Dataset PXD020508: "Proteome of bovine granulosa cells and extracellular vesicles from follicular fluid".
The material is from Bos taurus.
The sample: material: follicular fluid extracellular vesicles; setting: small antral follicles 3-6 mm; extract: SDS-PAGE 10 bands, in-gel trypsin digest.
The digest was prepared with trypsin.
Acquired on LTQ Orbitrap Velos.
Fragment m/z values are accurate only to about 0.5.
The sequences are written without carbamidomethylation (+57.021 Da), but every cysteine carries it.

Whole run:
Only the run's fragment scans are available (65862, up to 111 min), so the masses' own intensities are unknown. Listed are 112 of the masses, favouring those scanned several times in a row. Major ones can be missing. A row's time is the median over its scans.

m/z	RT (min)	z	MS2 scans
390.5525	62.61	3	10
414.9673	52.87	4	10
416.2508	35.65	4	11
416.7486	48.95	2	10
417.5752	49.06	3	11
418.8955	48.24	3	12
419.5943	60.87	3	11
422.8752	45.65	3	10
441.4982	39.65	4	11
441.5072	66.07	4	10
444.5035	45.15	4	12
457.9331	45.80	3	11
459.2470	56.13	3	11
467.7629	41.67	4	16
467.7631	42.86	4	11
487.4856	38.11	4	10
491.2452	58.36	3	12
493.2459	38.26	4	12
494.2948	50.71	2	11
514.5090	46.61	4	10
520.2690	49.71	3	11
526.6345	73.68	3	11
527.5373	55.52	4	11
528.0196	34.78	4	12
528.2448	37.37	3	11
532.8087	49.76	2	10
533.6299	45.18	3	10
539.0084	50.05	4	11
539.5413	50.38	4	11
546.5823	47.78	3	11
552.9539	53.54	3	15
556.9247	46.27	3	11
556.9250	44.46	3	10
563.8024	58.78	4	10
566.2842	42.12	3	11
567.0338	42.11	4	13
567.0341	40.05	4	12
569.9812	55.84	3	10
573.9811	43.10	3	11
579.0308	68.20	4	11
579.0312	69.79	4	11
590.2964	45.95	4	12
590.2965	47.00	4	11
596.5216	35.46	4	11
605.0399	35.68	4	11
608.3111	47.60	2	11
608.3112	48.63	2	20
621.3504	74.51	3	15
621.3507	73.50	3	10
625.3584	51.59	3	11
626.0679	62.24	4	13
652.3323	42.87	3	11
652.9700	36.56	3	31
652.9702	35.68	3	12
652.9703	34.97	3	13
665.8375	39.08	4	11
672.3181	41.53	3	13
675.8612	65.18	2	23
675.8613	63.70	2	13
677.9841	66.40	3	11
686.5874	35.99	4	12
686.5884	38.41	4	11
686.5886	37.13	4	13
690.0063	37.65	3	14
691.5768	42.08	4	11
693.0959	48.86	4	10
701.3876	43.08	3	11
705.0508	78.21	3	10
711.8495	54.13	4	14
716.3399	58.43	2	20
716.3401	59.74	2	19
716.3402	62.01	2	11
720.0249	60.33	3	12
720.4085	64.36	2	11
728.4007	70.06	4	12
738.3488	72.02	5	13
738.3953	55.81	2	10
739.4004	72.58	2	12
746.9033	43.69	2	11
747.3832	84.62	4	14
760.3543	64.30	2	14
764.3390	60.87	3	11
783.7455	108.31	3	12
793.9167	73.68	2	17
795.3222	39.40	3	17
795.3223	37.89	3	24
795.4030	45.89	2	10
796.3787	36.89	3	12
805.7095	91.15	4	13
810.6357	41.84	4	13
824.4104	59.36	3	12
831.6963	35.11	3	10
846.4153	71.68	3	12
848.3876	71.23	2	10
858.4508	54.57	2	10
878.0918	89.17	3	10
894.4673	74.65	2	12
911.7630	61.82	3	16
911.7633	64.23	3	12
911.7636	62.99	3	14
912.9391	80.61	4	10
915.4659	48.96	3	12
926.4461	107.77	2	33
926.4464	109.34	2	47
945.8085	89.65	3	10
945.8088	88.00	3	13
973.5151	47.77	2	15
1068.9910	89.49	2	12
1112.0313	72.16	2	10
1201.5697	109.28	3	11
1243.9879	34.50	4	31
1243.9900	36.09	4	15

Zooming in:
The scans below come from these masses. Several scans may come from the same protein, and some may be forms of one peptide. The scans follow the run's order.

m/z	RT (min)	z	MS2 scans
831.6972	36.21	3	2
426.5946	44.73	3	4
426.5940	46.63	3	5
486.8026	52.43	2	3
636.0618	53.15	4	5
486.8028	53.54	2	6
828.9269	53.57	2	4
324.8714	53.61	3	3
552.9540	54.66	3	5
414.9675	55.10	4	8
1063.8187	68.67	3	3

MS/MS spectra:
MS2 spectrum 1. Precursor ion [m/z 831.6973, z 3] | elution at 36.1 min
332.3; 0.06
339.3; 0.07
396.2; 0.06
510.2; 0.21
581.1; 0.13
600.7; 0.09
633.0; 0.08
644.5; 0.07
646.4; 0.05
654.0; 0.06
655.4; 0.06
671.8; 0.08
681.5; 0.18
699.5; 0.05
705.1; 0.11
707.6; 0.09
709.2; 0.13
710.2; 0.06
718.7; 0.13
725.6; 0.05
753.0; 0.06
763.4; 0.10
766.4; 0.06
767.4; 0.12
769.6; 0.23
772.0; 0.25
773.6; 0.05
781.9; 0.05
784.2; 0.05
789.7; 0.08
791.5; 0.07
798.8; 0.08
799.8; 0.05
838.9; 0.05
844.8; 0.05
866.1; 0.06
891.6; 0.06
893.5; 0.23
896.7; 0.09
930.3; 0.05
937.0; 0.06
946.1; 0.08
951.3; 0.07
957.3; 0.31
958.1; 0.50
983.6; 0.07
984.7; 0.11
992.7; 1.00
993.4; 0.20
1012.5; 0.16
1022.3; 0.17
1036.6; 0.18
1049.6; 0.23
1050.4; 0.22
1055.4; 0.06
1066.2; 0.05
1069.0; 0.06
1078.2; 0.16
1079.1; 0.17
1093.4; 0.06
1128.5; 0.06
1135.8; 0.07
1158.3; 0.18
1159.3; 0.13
Best match: IGPQHAATNATHAGSQGGQQAGGGCC
Match confidence: 0.90
Fragment annotation:
510.2 → y(5)
581.1 → y(6) +A
709.2 → y(7) +Q
951.3 → y(10) +GGQ
1079.1 → y(11) +Q
600.7 → b(12)^2+
772.0 → b(16)^2+
957.3 → b(20)^2+
992.7 → b(21)^2+ +A
1078.2 → b(24)^2+ +GGG
1158.3 → b(25)^2+ +C
1049.6 → y(22)^2+ or b(23)^2+
710.2 → y(7) isotope

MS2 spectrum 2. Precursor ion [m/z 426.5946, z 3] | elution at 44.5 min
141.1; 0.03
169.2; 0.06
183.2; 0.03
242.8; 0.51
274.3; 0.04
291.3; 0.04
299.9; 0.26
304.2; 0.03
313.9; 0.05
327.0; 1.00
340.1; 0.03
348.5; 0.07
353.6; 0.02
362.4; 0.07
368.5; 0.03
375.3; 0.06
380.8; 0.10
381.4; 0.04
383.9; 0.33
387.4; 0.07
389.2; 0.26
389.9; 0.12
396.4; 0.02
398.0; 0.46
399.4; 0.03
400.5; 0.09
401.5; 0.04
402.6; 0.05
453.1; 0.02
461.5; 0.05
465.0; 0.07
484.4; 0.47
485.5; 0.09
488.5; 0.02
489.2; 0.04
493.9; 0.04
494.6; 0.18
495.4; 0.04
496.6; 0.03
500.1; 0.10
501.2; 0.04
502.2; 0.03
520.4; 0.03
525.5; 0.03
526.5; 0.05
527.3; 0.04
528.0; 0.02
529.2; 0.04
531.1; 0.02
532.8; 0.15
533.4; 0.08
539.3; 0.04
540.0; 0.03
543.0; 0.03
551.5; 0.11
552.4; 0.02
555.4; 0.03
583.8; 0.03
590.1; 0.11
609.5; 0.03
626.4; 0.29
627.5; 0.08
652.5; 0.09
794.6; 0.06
Best match: VNNKGLPAPIVR
Match confidence: 0.99
Fragment annotation:
274.3 → y(2) +VR
387.4 → y(3) +I
484.4 → y(4) +P
242.8 → y(4)^2+
555.4 → y(5) +A
652.5 → y(6) +P
327.0 → y(6)^2+
532.8 → y(10)^2+
590.1 → y(11)^2+ +N
626.4 → b(6)
794.6 → b(8) +PA
398.0 → b(8)^2+
389.2 → b(8)-H2O^2+ or b(8)-NH3^2+
485.5 → y(4) isotope
627.5 → b(6) isotope

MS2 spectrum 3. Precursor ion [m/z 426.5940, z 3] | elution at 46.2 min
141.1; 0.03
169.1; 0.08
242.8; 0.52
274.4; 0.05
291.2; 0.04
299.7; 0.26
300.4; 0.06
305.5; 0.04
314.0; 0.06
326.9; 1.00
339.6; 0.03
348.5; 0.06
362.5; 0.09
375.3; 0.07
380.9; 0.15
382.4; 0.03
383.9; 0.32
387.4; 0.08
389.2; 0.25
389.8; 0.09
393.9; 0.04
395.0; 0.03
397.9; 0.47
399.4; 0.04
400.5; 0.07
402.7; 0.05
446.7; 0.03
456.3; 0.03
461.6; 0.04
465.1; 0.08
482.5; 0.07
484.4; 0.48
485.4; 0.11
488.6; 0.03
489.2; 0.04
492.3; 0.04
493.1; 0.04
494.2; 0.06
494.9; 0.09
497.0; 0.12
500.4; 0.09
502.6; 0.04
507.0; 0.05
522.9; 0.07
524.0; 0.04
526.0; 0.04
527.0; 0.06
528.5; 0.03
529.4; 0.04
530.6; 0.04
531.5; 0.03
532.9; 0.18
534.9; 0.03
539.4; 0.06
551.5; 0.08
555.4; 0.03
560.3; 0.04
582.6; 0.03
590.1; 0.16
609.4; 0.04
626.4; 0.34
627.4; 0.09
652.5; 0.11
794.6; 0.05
The same precursor as scan 2, but 2 min later. The peaks in common include that scan's y(3), y(4), y(4)^2+, y(5), y(6), y(6)^2+, y(10)^2+ and y(11)^2+.
Best match: VNNKGLPAPIVR
Match confidence: 0.99
Fragment annotation:
387.4 → y(3) +IVR
484.4 → y(4) +P
242.8 → y(4)^2+
555.4 → y(5) +A
652.5 → y(6) +P
326.9 → y(6)^2+
532.9 → y(10)^2+
590.1 → y(11)^2+ +N
456.3 → b(4)
626.4 → b(6) +GL
362.5 → b(7)^2+ +P
794.6 → b(8) +A
397.9 → b(8)^2+
389.2 → b(8)-H2O^2+ or b(8)-NH3^2+
485.4 → y(4) isotope
627.4 → b(6) isotope

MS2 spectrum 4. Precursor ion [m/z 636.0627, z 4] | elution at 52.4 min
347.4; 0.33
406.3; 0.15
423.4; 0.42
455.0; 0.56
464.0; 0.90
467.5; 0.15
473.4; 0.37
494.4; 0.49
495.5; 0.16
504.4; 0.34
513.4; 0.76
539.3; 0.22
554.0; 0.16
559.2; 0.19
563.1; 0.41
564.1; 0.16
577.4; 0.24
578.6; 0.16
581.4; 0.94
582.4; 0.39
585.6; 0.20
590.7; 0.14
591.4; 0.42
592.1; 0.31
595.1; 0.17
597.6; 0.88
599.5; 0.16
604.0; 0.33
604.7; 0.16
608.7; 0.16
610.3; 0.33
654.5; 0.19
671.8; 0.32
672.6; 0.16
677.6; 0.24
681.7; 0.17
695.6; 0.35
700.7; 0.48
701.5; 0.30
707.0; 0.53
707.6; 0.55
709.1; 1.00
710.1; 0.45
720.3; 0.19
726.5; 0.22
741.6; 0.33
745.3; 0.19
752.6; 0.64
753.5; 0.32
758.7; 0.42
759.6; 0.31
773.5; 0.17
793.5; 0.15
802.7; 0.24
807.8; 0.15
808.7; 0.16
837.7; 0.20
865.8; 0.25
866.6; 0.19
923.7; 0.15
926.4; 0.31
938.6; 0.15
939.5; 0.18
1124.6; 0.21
Best match: ERHPGSFDVVHVKDANGNSFATR with an M+1 precursor
Match confidence: 0.90
Fragment annotation:
347.4 → y(3) +ATR
494.4 → y(4) +F
581.4 → y(5) +S
695.6 → y(6) +N
752.6 → y(7) +G
709.1 → y(13)^2+
758.7 → y(14)^2+ +V
539.3 → y(15)^3+ +V
865.8 → y(16)^2+ +D
939.5 → y(17)^2+ +F
707.0 → y(20)^3+ +PGS
423.4 → b(3) +ERH
577.4 → b(5) +PG
926.4 → b(8) +SFD
464.0 → b(8)^2+
513.4 → b(9)^2+ +V
563.1 → b(10)^2+ +V
745.3 → b(13)^2+ +HVK
802.7 → b(14)^2+ +D
923.7 → b(17)^2+ +ANG
654.5 → b(18)^3+ +N
406.3 → b(3)-NH3 or b(7)^2+
793.5 → b(7)-H2O or b(14)-H2O^2+
495.5 → y(4) isotope
582.4 → y(5) isotope
753.5 → y(7) isotope

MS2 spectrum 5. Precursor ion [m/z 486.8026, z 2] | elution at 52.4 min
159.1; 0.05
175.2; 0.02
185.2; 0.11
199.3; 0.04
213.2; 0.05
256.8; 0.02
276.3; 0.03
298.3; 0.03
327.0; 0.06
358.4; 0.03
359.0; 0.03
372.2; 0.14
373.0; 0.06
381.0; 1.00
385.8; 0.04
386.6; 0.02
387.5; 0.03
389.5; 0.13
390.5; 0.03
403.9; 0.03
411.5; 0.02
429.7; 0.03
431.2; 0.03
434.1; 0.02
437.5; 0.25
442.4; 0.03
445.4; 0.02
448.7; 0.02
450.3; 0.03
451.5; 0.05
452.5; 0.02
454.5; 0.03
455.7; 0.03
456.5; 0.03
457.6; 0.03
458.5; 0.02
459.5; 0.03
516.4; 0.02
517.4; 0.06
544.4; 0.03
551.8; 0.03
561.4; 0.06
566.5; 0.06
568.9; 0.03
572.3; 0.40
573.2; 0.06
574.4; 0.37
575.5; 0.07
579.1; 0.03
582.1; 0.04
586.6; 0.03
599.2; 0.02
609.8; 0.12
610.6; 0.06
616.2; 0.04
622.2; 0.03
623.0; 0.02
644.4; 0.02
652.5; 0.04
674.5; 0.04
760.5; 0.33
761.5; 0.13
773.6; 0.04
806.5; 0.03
Best match: VIWGKITR
Match confidence: 0.99
Fragment annotation:
175.2 → y(1) +R
276.3 → y(2) +T
389.5 → y(3) +I
517.4 → y(4) +K
574.4 → y(5) +G
760.5 → y(6) +W
381.0 → y(6)^2+
437.5 → y(7)^2+ +I
213.2 → b(2) +VI
372.2 → y(3)-NH3
566.5 → b(5)-H2O
185.2 → a(2)
159.1 → immonium W
390.5 → y(3) isotope
575.5 → y(5) isotope
761.5 → y(6) isotope

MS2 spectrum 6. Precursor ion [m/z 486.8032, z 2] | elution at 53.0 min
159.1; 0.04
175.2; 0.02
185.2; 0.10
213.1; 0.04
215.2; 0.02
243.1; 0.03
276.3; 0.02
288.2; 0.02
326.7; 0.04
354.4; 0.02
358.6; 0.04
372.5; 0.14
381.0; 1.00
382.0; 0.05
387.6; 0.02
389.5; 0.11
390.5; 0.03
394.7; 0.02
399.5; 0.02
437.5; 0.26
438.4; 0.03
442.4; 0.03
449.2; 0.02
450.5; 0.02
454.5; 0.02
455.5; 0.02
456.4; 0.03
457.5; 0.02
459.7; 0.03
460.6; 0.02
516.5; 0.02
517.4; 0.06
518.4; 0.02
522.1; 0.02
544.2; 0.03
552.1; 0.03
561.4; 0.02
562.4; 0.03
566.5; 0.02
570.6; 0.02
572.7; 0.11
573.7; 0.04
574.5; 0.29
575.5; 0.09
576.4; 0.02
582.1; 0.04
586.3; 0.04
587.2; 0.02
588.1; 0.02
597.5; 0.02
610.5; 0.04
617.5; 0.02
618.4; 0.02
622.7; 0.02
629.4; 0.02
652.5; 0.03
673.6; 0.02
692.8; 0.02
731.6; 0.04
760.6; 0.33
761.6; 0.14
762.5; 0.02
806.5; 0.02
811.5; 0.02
The same precursor as scan 5. The peaks in common include scan 5's b(2), y(2), y(3), y(4), y(5), y(6), y(6)^2+ and y(7)^2+.
Best match: VIWGKITR
Match confidence: 0.99
Fragment annotation:
276.3 → y(2) +TR
389.5 → y(3) +I
517.4 → y(4) +K
574.5 → y(5) +G
760.6 → y(6) +W
381.0 → y(6)^2+
437.5 → y(7)^2+ +I
213.1 → b(2) +VI
456.4 → b(4) +WG
566.5 → b(5)-H2O
185.2 → a(2)
159.1 → immonium W
390.5 → y(3) isotope
518.4 → y(4) isotope
575.5 → y(5) isotope
761.6 → y(6) isotope

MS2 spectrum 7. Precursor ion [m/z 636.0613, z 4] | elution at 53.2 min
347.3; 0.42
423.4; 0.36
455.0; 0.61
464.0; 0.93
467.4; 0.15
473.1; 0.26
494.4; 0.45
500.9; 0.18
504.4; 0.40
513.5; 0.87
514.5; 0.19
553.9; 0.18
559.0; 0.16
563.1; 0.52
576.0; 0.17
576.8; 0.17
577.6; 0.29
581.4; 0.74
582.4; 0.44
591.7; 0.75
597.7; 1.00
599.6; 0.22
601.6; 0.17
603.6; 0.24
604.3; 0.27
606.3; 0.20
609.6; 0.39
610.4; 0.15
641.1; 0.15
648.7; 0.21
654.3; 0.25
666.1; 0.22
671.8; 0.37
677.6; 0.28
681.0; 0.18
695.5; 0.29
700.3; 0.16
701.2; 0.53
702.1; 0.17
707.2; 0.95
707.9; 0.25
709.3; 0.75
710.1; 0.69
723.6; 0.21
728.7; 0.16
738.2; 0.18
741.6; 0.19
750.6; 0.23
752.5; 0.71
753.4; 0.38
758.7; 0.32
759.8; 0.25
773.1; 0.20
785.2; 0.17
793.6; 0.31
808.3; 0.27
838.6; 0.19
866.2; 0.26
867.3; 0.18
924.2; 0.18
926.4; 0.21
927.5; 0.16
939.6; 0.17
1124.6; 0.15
Best match: ERHPGSFDVVHVKDANGNSFATR with an M+1 precursor
Match confidence: 0.85
Fragment annotation:
347.3 → y(3) +ATR
494.4 → y(4) +F
581.4 → y(5) +S
695.5 → y(6) +N
752.5 → y(7) +G
709.3 → y(13)^2+
758.7 → y(14)^2+ +V
808.3 → y(15)^2+ +V
423.4 → b(3) +ERH
464.0 → b(8)^2+
513.5 → b(9)^2+ +V
1124.6 → b(10) +V
563.1 → b(10)^2+
681.0 → b(12)^2+ +HV
793.6 → b(14)-H2O^2+ or b(7)-H2O
753.4 → y(7) isotope

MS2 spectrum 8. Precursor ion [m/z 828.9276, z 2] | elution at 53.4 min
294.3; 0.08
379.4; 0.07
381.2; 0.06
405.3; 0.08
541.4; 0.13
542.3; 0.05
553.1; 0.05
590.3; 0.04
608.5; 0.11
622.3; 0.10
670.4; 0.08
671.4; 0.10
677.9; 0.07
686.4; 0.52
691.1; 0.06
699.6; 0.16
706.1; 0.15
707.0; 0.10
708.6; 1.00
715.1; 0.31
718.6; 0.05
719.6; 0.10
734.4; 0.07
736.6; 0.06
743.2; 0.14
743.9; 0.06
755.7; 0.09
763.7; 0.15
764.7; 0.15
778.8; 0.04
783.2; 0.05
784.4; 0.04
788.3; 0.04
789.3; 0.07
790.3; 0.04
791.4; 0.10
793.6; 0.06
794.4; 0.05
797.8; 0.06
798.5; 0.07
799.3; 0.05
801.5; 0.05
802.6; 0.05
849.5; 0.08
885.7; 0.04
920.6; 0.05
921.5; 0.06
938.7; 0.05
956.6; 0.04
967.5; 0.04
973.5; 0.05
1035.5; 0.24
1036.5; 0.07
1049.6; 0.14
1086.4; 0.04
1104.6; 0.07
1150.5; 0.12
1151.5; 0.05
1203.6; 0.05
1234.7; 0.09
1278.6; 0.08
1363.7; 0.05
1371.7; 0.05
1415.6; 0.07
Best match: IQHQDWLQGKEFK
Match confidence: 0.99
Fragment annotation:
294.3 → y(2) +FK
608.5 → y(5) +GKE
736.6 → y(6) +Q
849.5 → y(7) +L
1035.5 → y(8) +W
1150.5 → y(9) +D
1278.6 → y(10) +Q
1415.6 → y(11) +H
708.6 → y(11)^2+
379.4 → b(3) +IQH
622.3 → b(5) +QD
921.5 → b(7) +WL
1049.6 → b(8) +Q
1234.7 → b(10) +GK
1363.7 → b(11) +E
590.3 → y(5)-H2O
699.6 → y(11)-H2O^2+
791.4 → b(6)-NH3
1036.5 → y(8) isotope
1151.5 → y(9) isotope

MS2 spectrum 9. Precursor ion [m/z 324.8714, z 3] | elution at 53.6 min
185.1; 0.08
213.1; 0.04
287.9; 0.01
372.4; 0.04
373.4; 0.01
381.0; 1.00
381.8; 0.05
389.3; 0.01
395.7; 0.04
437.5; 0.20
Same neutral mass as scan 6, at another charge. Recurring here: scan 6's b(2), y(6)^2+ and y(7)^2+.
Best match: VIWGKITR
Match confidence: 0.99
Fragment annotation:
381.0 → y(6)^2+
437.5 → y(7)^2+ +I
213.1 → b(2) +VI
185.1 → a(2)

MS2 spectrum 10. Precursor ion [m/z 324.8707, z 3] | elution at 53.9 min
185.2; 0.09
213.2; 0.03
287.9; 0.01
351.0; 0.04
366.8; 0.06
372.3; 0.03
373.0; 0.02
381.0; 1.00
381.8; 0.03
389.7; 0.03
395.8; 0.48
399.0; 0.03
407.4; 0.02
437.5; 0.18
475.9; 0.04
The same neutral mass as scan 5, at another charge. The peaks in common include scan 5's b(2), y(6)^2+ and y(7)^2+.
Best match: VIWGKITR
Match confidence: 0.99
Fragment annotation:
381.0 → y(6)^2+
437.5 → y(7)^2+ +I
213.2 → b(2) +VI
185.2 → a(2)

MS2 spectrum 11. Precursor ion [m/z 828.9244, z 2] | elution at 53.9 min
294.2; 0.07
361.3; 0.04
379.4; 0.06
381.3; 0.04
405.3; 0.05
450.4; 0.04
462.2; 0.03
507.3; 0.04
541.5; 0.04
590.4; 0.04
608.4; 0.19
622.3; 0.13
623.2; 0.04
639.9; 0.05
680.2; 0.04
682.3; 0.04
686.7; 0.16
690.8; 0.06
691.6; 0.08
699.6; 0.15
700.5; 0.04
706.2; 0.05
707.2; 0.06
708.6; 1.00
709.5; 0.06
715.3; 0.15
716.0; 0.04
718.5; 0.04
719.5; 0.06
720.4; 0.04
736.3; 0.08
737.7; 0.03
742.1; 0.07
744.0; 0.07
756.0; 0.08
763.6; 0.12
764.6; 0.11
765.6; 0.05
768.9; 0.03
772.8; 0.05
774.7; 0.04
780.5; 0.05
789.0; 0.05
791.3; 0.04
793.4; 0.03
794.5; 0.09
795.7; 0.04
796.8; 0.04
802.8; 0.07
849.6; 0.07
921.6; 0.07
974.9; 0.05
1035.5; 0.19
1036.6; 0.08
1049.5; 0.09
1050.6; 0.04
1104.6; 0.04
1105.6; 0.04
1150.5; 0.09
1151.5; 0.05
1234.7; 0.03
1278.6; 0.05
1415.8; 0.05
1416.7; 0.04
Same precursor as scan 8 and at about the same time. The peaks in common include scan 8's y(5), y(6), y(7), y(8), y(9), y(10), y(11) and y(11)^2+.
Best match: IQHQDWLQGKEFK
Match confidence: 0.99
Fragment annotation:
294.2 → y(2) +FK
608.4 → y(5) +GKE
736.3 → y(6) +Q
849.6 → y(7) +L
1035.5 → y(8) +W
1150.5 → y(9) +D
1278.6 → y(10) +Q
639.9 → y(10)^2+
1415.8 → y(11) +H
708.6 → y(11)^2+
379.4 → b(3) +IQH
507.3 → b(4) +Q
622.3 → b(5) +D
921.6 → b(7) +WL
1049.5 → b(8) +Q
1234.7 → b(10) +GK
405.3 → y(3)-H2O
590.4 → y(5)-H2O
699.6 → y(11)-H2O^2+
763.6 → y(12)-H2O^2+
361.3 → b(3)-H2O
791.3 → b(6)-NH3
623.2 → b(5) isotope
1036.6 → y(8) isotope
1050.6 → b(8) isotope
1151.5 → y(9) isotope
1416.7 → y(11) isotope

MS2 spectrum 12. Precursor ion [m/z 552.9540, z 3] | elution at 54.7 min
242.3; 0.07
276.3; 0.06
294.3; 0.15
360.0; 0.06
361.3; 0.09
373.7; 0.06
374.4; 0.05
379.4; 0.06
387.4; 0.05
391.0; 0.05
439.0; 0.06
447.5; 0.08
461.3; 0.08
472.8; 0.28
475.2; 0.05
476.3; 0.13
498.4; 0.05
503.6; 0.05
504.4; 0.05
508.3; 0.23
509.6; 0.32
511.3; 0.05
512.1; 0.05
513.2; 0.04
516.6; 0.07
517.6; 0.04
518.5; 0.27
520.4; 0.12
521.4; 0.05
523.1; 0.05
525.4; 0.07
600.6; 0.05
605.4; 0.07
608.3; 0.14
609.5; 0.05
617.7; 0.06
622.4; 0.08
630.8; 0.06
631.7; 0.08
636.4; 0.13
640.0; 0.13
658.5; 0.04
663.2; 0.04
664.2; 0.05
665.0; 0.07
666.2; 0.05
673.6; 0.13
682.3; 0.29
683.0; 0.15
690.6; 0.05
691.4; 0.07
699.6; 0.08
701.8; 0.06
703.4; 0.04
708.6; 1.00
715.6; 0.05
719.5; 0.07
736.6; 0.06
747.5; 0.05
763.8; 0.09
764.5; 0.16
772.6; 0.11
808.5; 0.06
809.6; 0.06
Same neutral mass as scan 8, in a different charge state. Shared peaks include scan 8's b(3), b(5), y(2), y(5) and y(11)^2+.
Best match: IQHQDWLQGKEFK
Match confidence: 0.99
Fragment annotation:
294.3 → y(2) +FK
608.3 → y(5) +GKE
518.5 → y(8)^2+ +WLQ
640.0 → y(10)^2+ +QD
708.6 → y(11)^2+ +H
472.8 → y(11)^3+
772.6 → y(12)^2+ +Q
242.3 → b(2) +IQ
379.4 → b(3) +H
622.4 → b(5) +QD
808.5 → b(6) +W
682.3 → b(11)^2+
361.3 → b(3)-H2O
673.6 → b(11)-H2O^2+
609.5 → y(5) isotope

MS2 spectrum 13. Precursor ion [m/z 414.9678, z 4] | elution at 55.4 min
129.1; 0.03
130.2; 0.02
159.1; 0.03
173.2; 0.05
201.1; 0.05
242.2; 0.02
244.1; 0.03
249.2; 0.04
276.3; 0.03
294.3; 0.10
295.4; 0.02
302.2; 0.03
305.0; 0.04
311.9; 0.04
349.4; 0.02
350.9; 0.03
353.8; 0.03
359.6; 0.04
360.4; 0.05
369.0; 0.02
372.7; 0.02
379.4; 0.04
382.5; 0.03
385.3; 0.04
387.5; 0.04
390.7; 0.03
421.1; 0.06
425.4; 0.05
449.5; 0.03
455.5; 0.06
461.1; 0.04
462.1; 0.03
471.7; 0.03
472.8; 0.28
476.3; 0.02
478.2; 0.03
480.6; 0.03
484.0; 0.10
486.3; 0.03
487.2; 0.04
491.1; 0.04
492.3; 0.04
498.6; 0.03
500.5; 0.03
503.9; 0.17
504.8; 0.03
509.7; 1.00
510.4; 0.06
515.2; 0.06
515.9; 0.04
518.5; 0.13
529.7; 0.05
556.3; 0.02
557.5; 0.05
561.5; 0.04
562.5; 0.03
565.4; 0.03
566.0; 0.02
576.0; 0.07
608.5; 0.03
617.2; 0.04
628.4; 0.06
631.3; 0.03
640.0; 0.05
Same neutral mass as scan 12, at another charge. Shared peaks include scan 12's b(2), y(2), y(8)^2+ and y(11)^3+.
Best match: IQHQDWLQGKEFK
Match confidence: 0.99
Fragment annotation:
294.3 → y(2) +FK
518.5 → y(8)^2+
472.8 → y(11)^3+ +HQD
242.2 → b(2) +IQ
159.1 → immonium W

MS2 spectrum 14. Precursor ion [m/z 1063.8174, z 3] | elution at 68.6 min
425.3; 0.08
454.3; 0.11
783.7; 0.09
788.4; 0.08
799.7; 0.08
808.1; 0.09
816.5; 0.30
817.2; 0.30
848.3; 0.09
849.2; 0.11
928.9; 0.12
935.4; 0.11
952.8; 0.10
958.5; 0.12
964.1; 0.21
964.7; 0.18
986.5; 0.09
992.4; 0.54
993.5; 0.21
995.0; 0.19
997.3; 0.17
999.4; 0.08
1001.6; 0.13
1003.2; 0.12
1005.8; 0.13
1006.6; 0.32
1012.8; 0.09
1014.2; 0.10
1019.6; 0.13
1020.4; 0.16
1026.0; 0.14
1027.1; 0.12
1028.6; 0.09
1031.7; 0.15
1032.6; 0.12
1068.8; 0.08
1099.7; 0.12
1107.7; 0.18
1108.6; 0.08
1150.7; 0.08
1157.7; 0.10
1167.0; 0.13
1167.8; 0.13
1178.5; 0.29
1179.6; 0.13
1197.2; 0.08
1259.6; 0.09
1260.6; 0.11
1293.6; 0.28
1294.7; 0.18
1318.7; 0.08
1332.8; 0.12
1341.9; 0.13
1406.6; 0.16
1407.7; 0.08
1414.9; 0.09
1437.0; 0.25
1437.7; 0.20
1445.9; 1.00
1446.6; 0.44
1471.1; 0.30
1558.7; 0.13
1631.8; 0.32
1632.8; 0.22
Best match: NGQPESEDKYHTTAPQLDADGSYFLYSR
Match confidence: 0.90
Fragment annotation:
425.3 → y(3) +YSR
935.4 → y(7)
992.4 → y(8) +G
1107.7 → y(9) +D
1178.5 → y(10) +A
1293.6 → y(11) +D
1406.6 → y(12) +L
1631.8 → y(14) +PQ
816.5 → y(14)^2+
1167.0 → y(20)^2+
1332.8 → y(23)^2+ +SED
1445.9 → y(25)^2+ +PE
1026.0 → y(27)^3+ +GQ
1558.7 → b(14)
1006.6 → b(18)^2+
1099.7 → b(20)^2+ +AD
993.5 → y(8) isotope
1108.6 → y(9) isotope
1179.6 → y(10) isotope
1294.7 → y(11) isotope
1407.7 → y(12) isotope
1632.8 → y(14) isotope

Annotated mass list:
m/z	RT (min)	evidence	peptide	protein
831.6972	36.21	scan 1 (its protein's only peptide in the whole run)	IGPQHAATNATHAGSQGGQQAGGGCC	RAB2A (rests on one peptide)
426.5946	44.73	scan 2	VNNKGLPAPIVR	Ig-like domain-containing protein (A0A3Q1LPG0)
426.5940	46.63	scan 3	VNNKGLPAPIVR	Ig-like domain-containing protein (A0A3Q1LPG0)
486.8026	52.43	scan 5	VIWGKITR	RPL35A
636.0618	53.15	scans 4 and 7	ERHPGSFDVVHVKDANGNSFATR with an M+1 precursor	RPS4
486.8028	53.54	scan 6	VIWGKITR	RPL35A
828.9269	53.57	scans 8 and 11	IQHQDWLQGKEFK	Ig-like domain-containing protein (A0A3Q1LPG0)
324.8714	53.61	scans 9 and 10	VIWGKITR	RPL35A
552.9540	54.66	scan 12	IQHQDWLQGKEFK	Ig-like domain-containing protein (A0A3Q1LPG0)
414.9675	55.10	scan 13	IQHQDWLQGKEFK	Ig-like domain-containing protein (A0A3Q1LPG0)
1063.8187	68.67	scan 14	NGQPESEDKYHTTAPQLDADGSYFLYSR	Ig-like domain-containing protein (A0A3Q1LPG0)

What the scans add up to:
- Scans 2, 3, 8, 11, 12, 13 and 14: 3 peptides of Ig-like domain-containing protein (A0A3Q1LPG0). These scans cover residues 212-224, 227-238 and 288-315 of its 423 residues.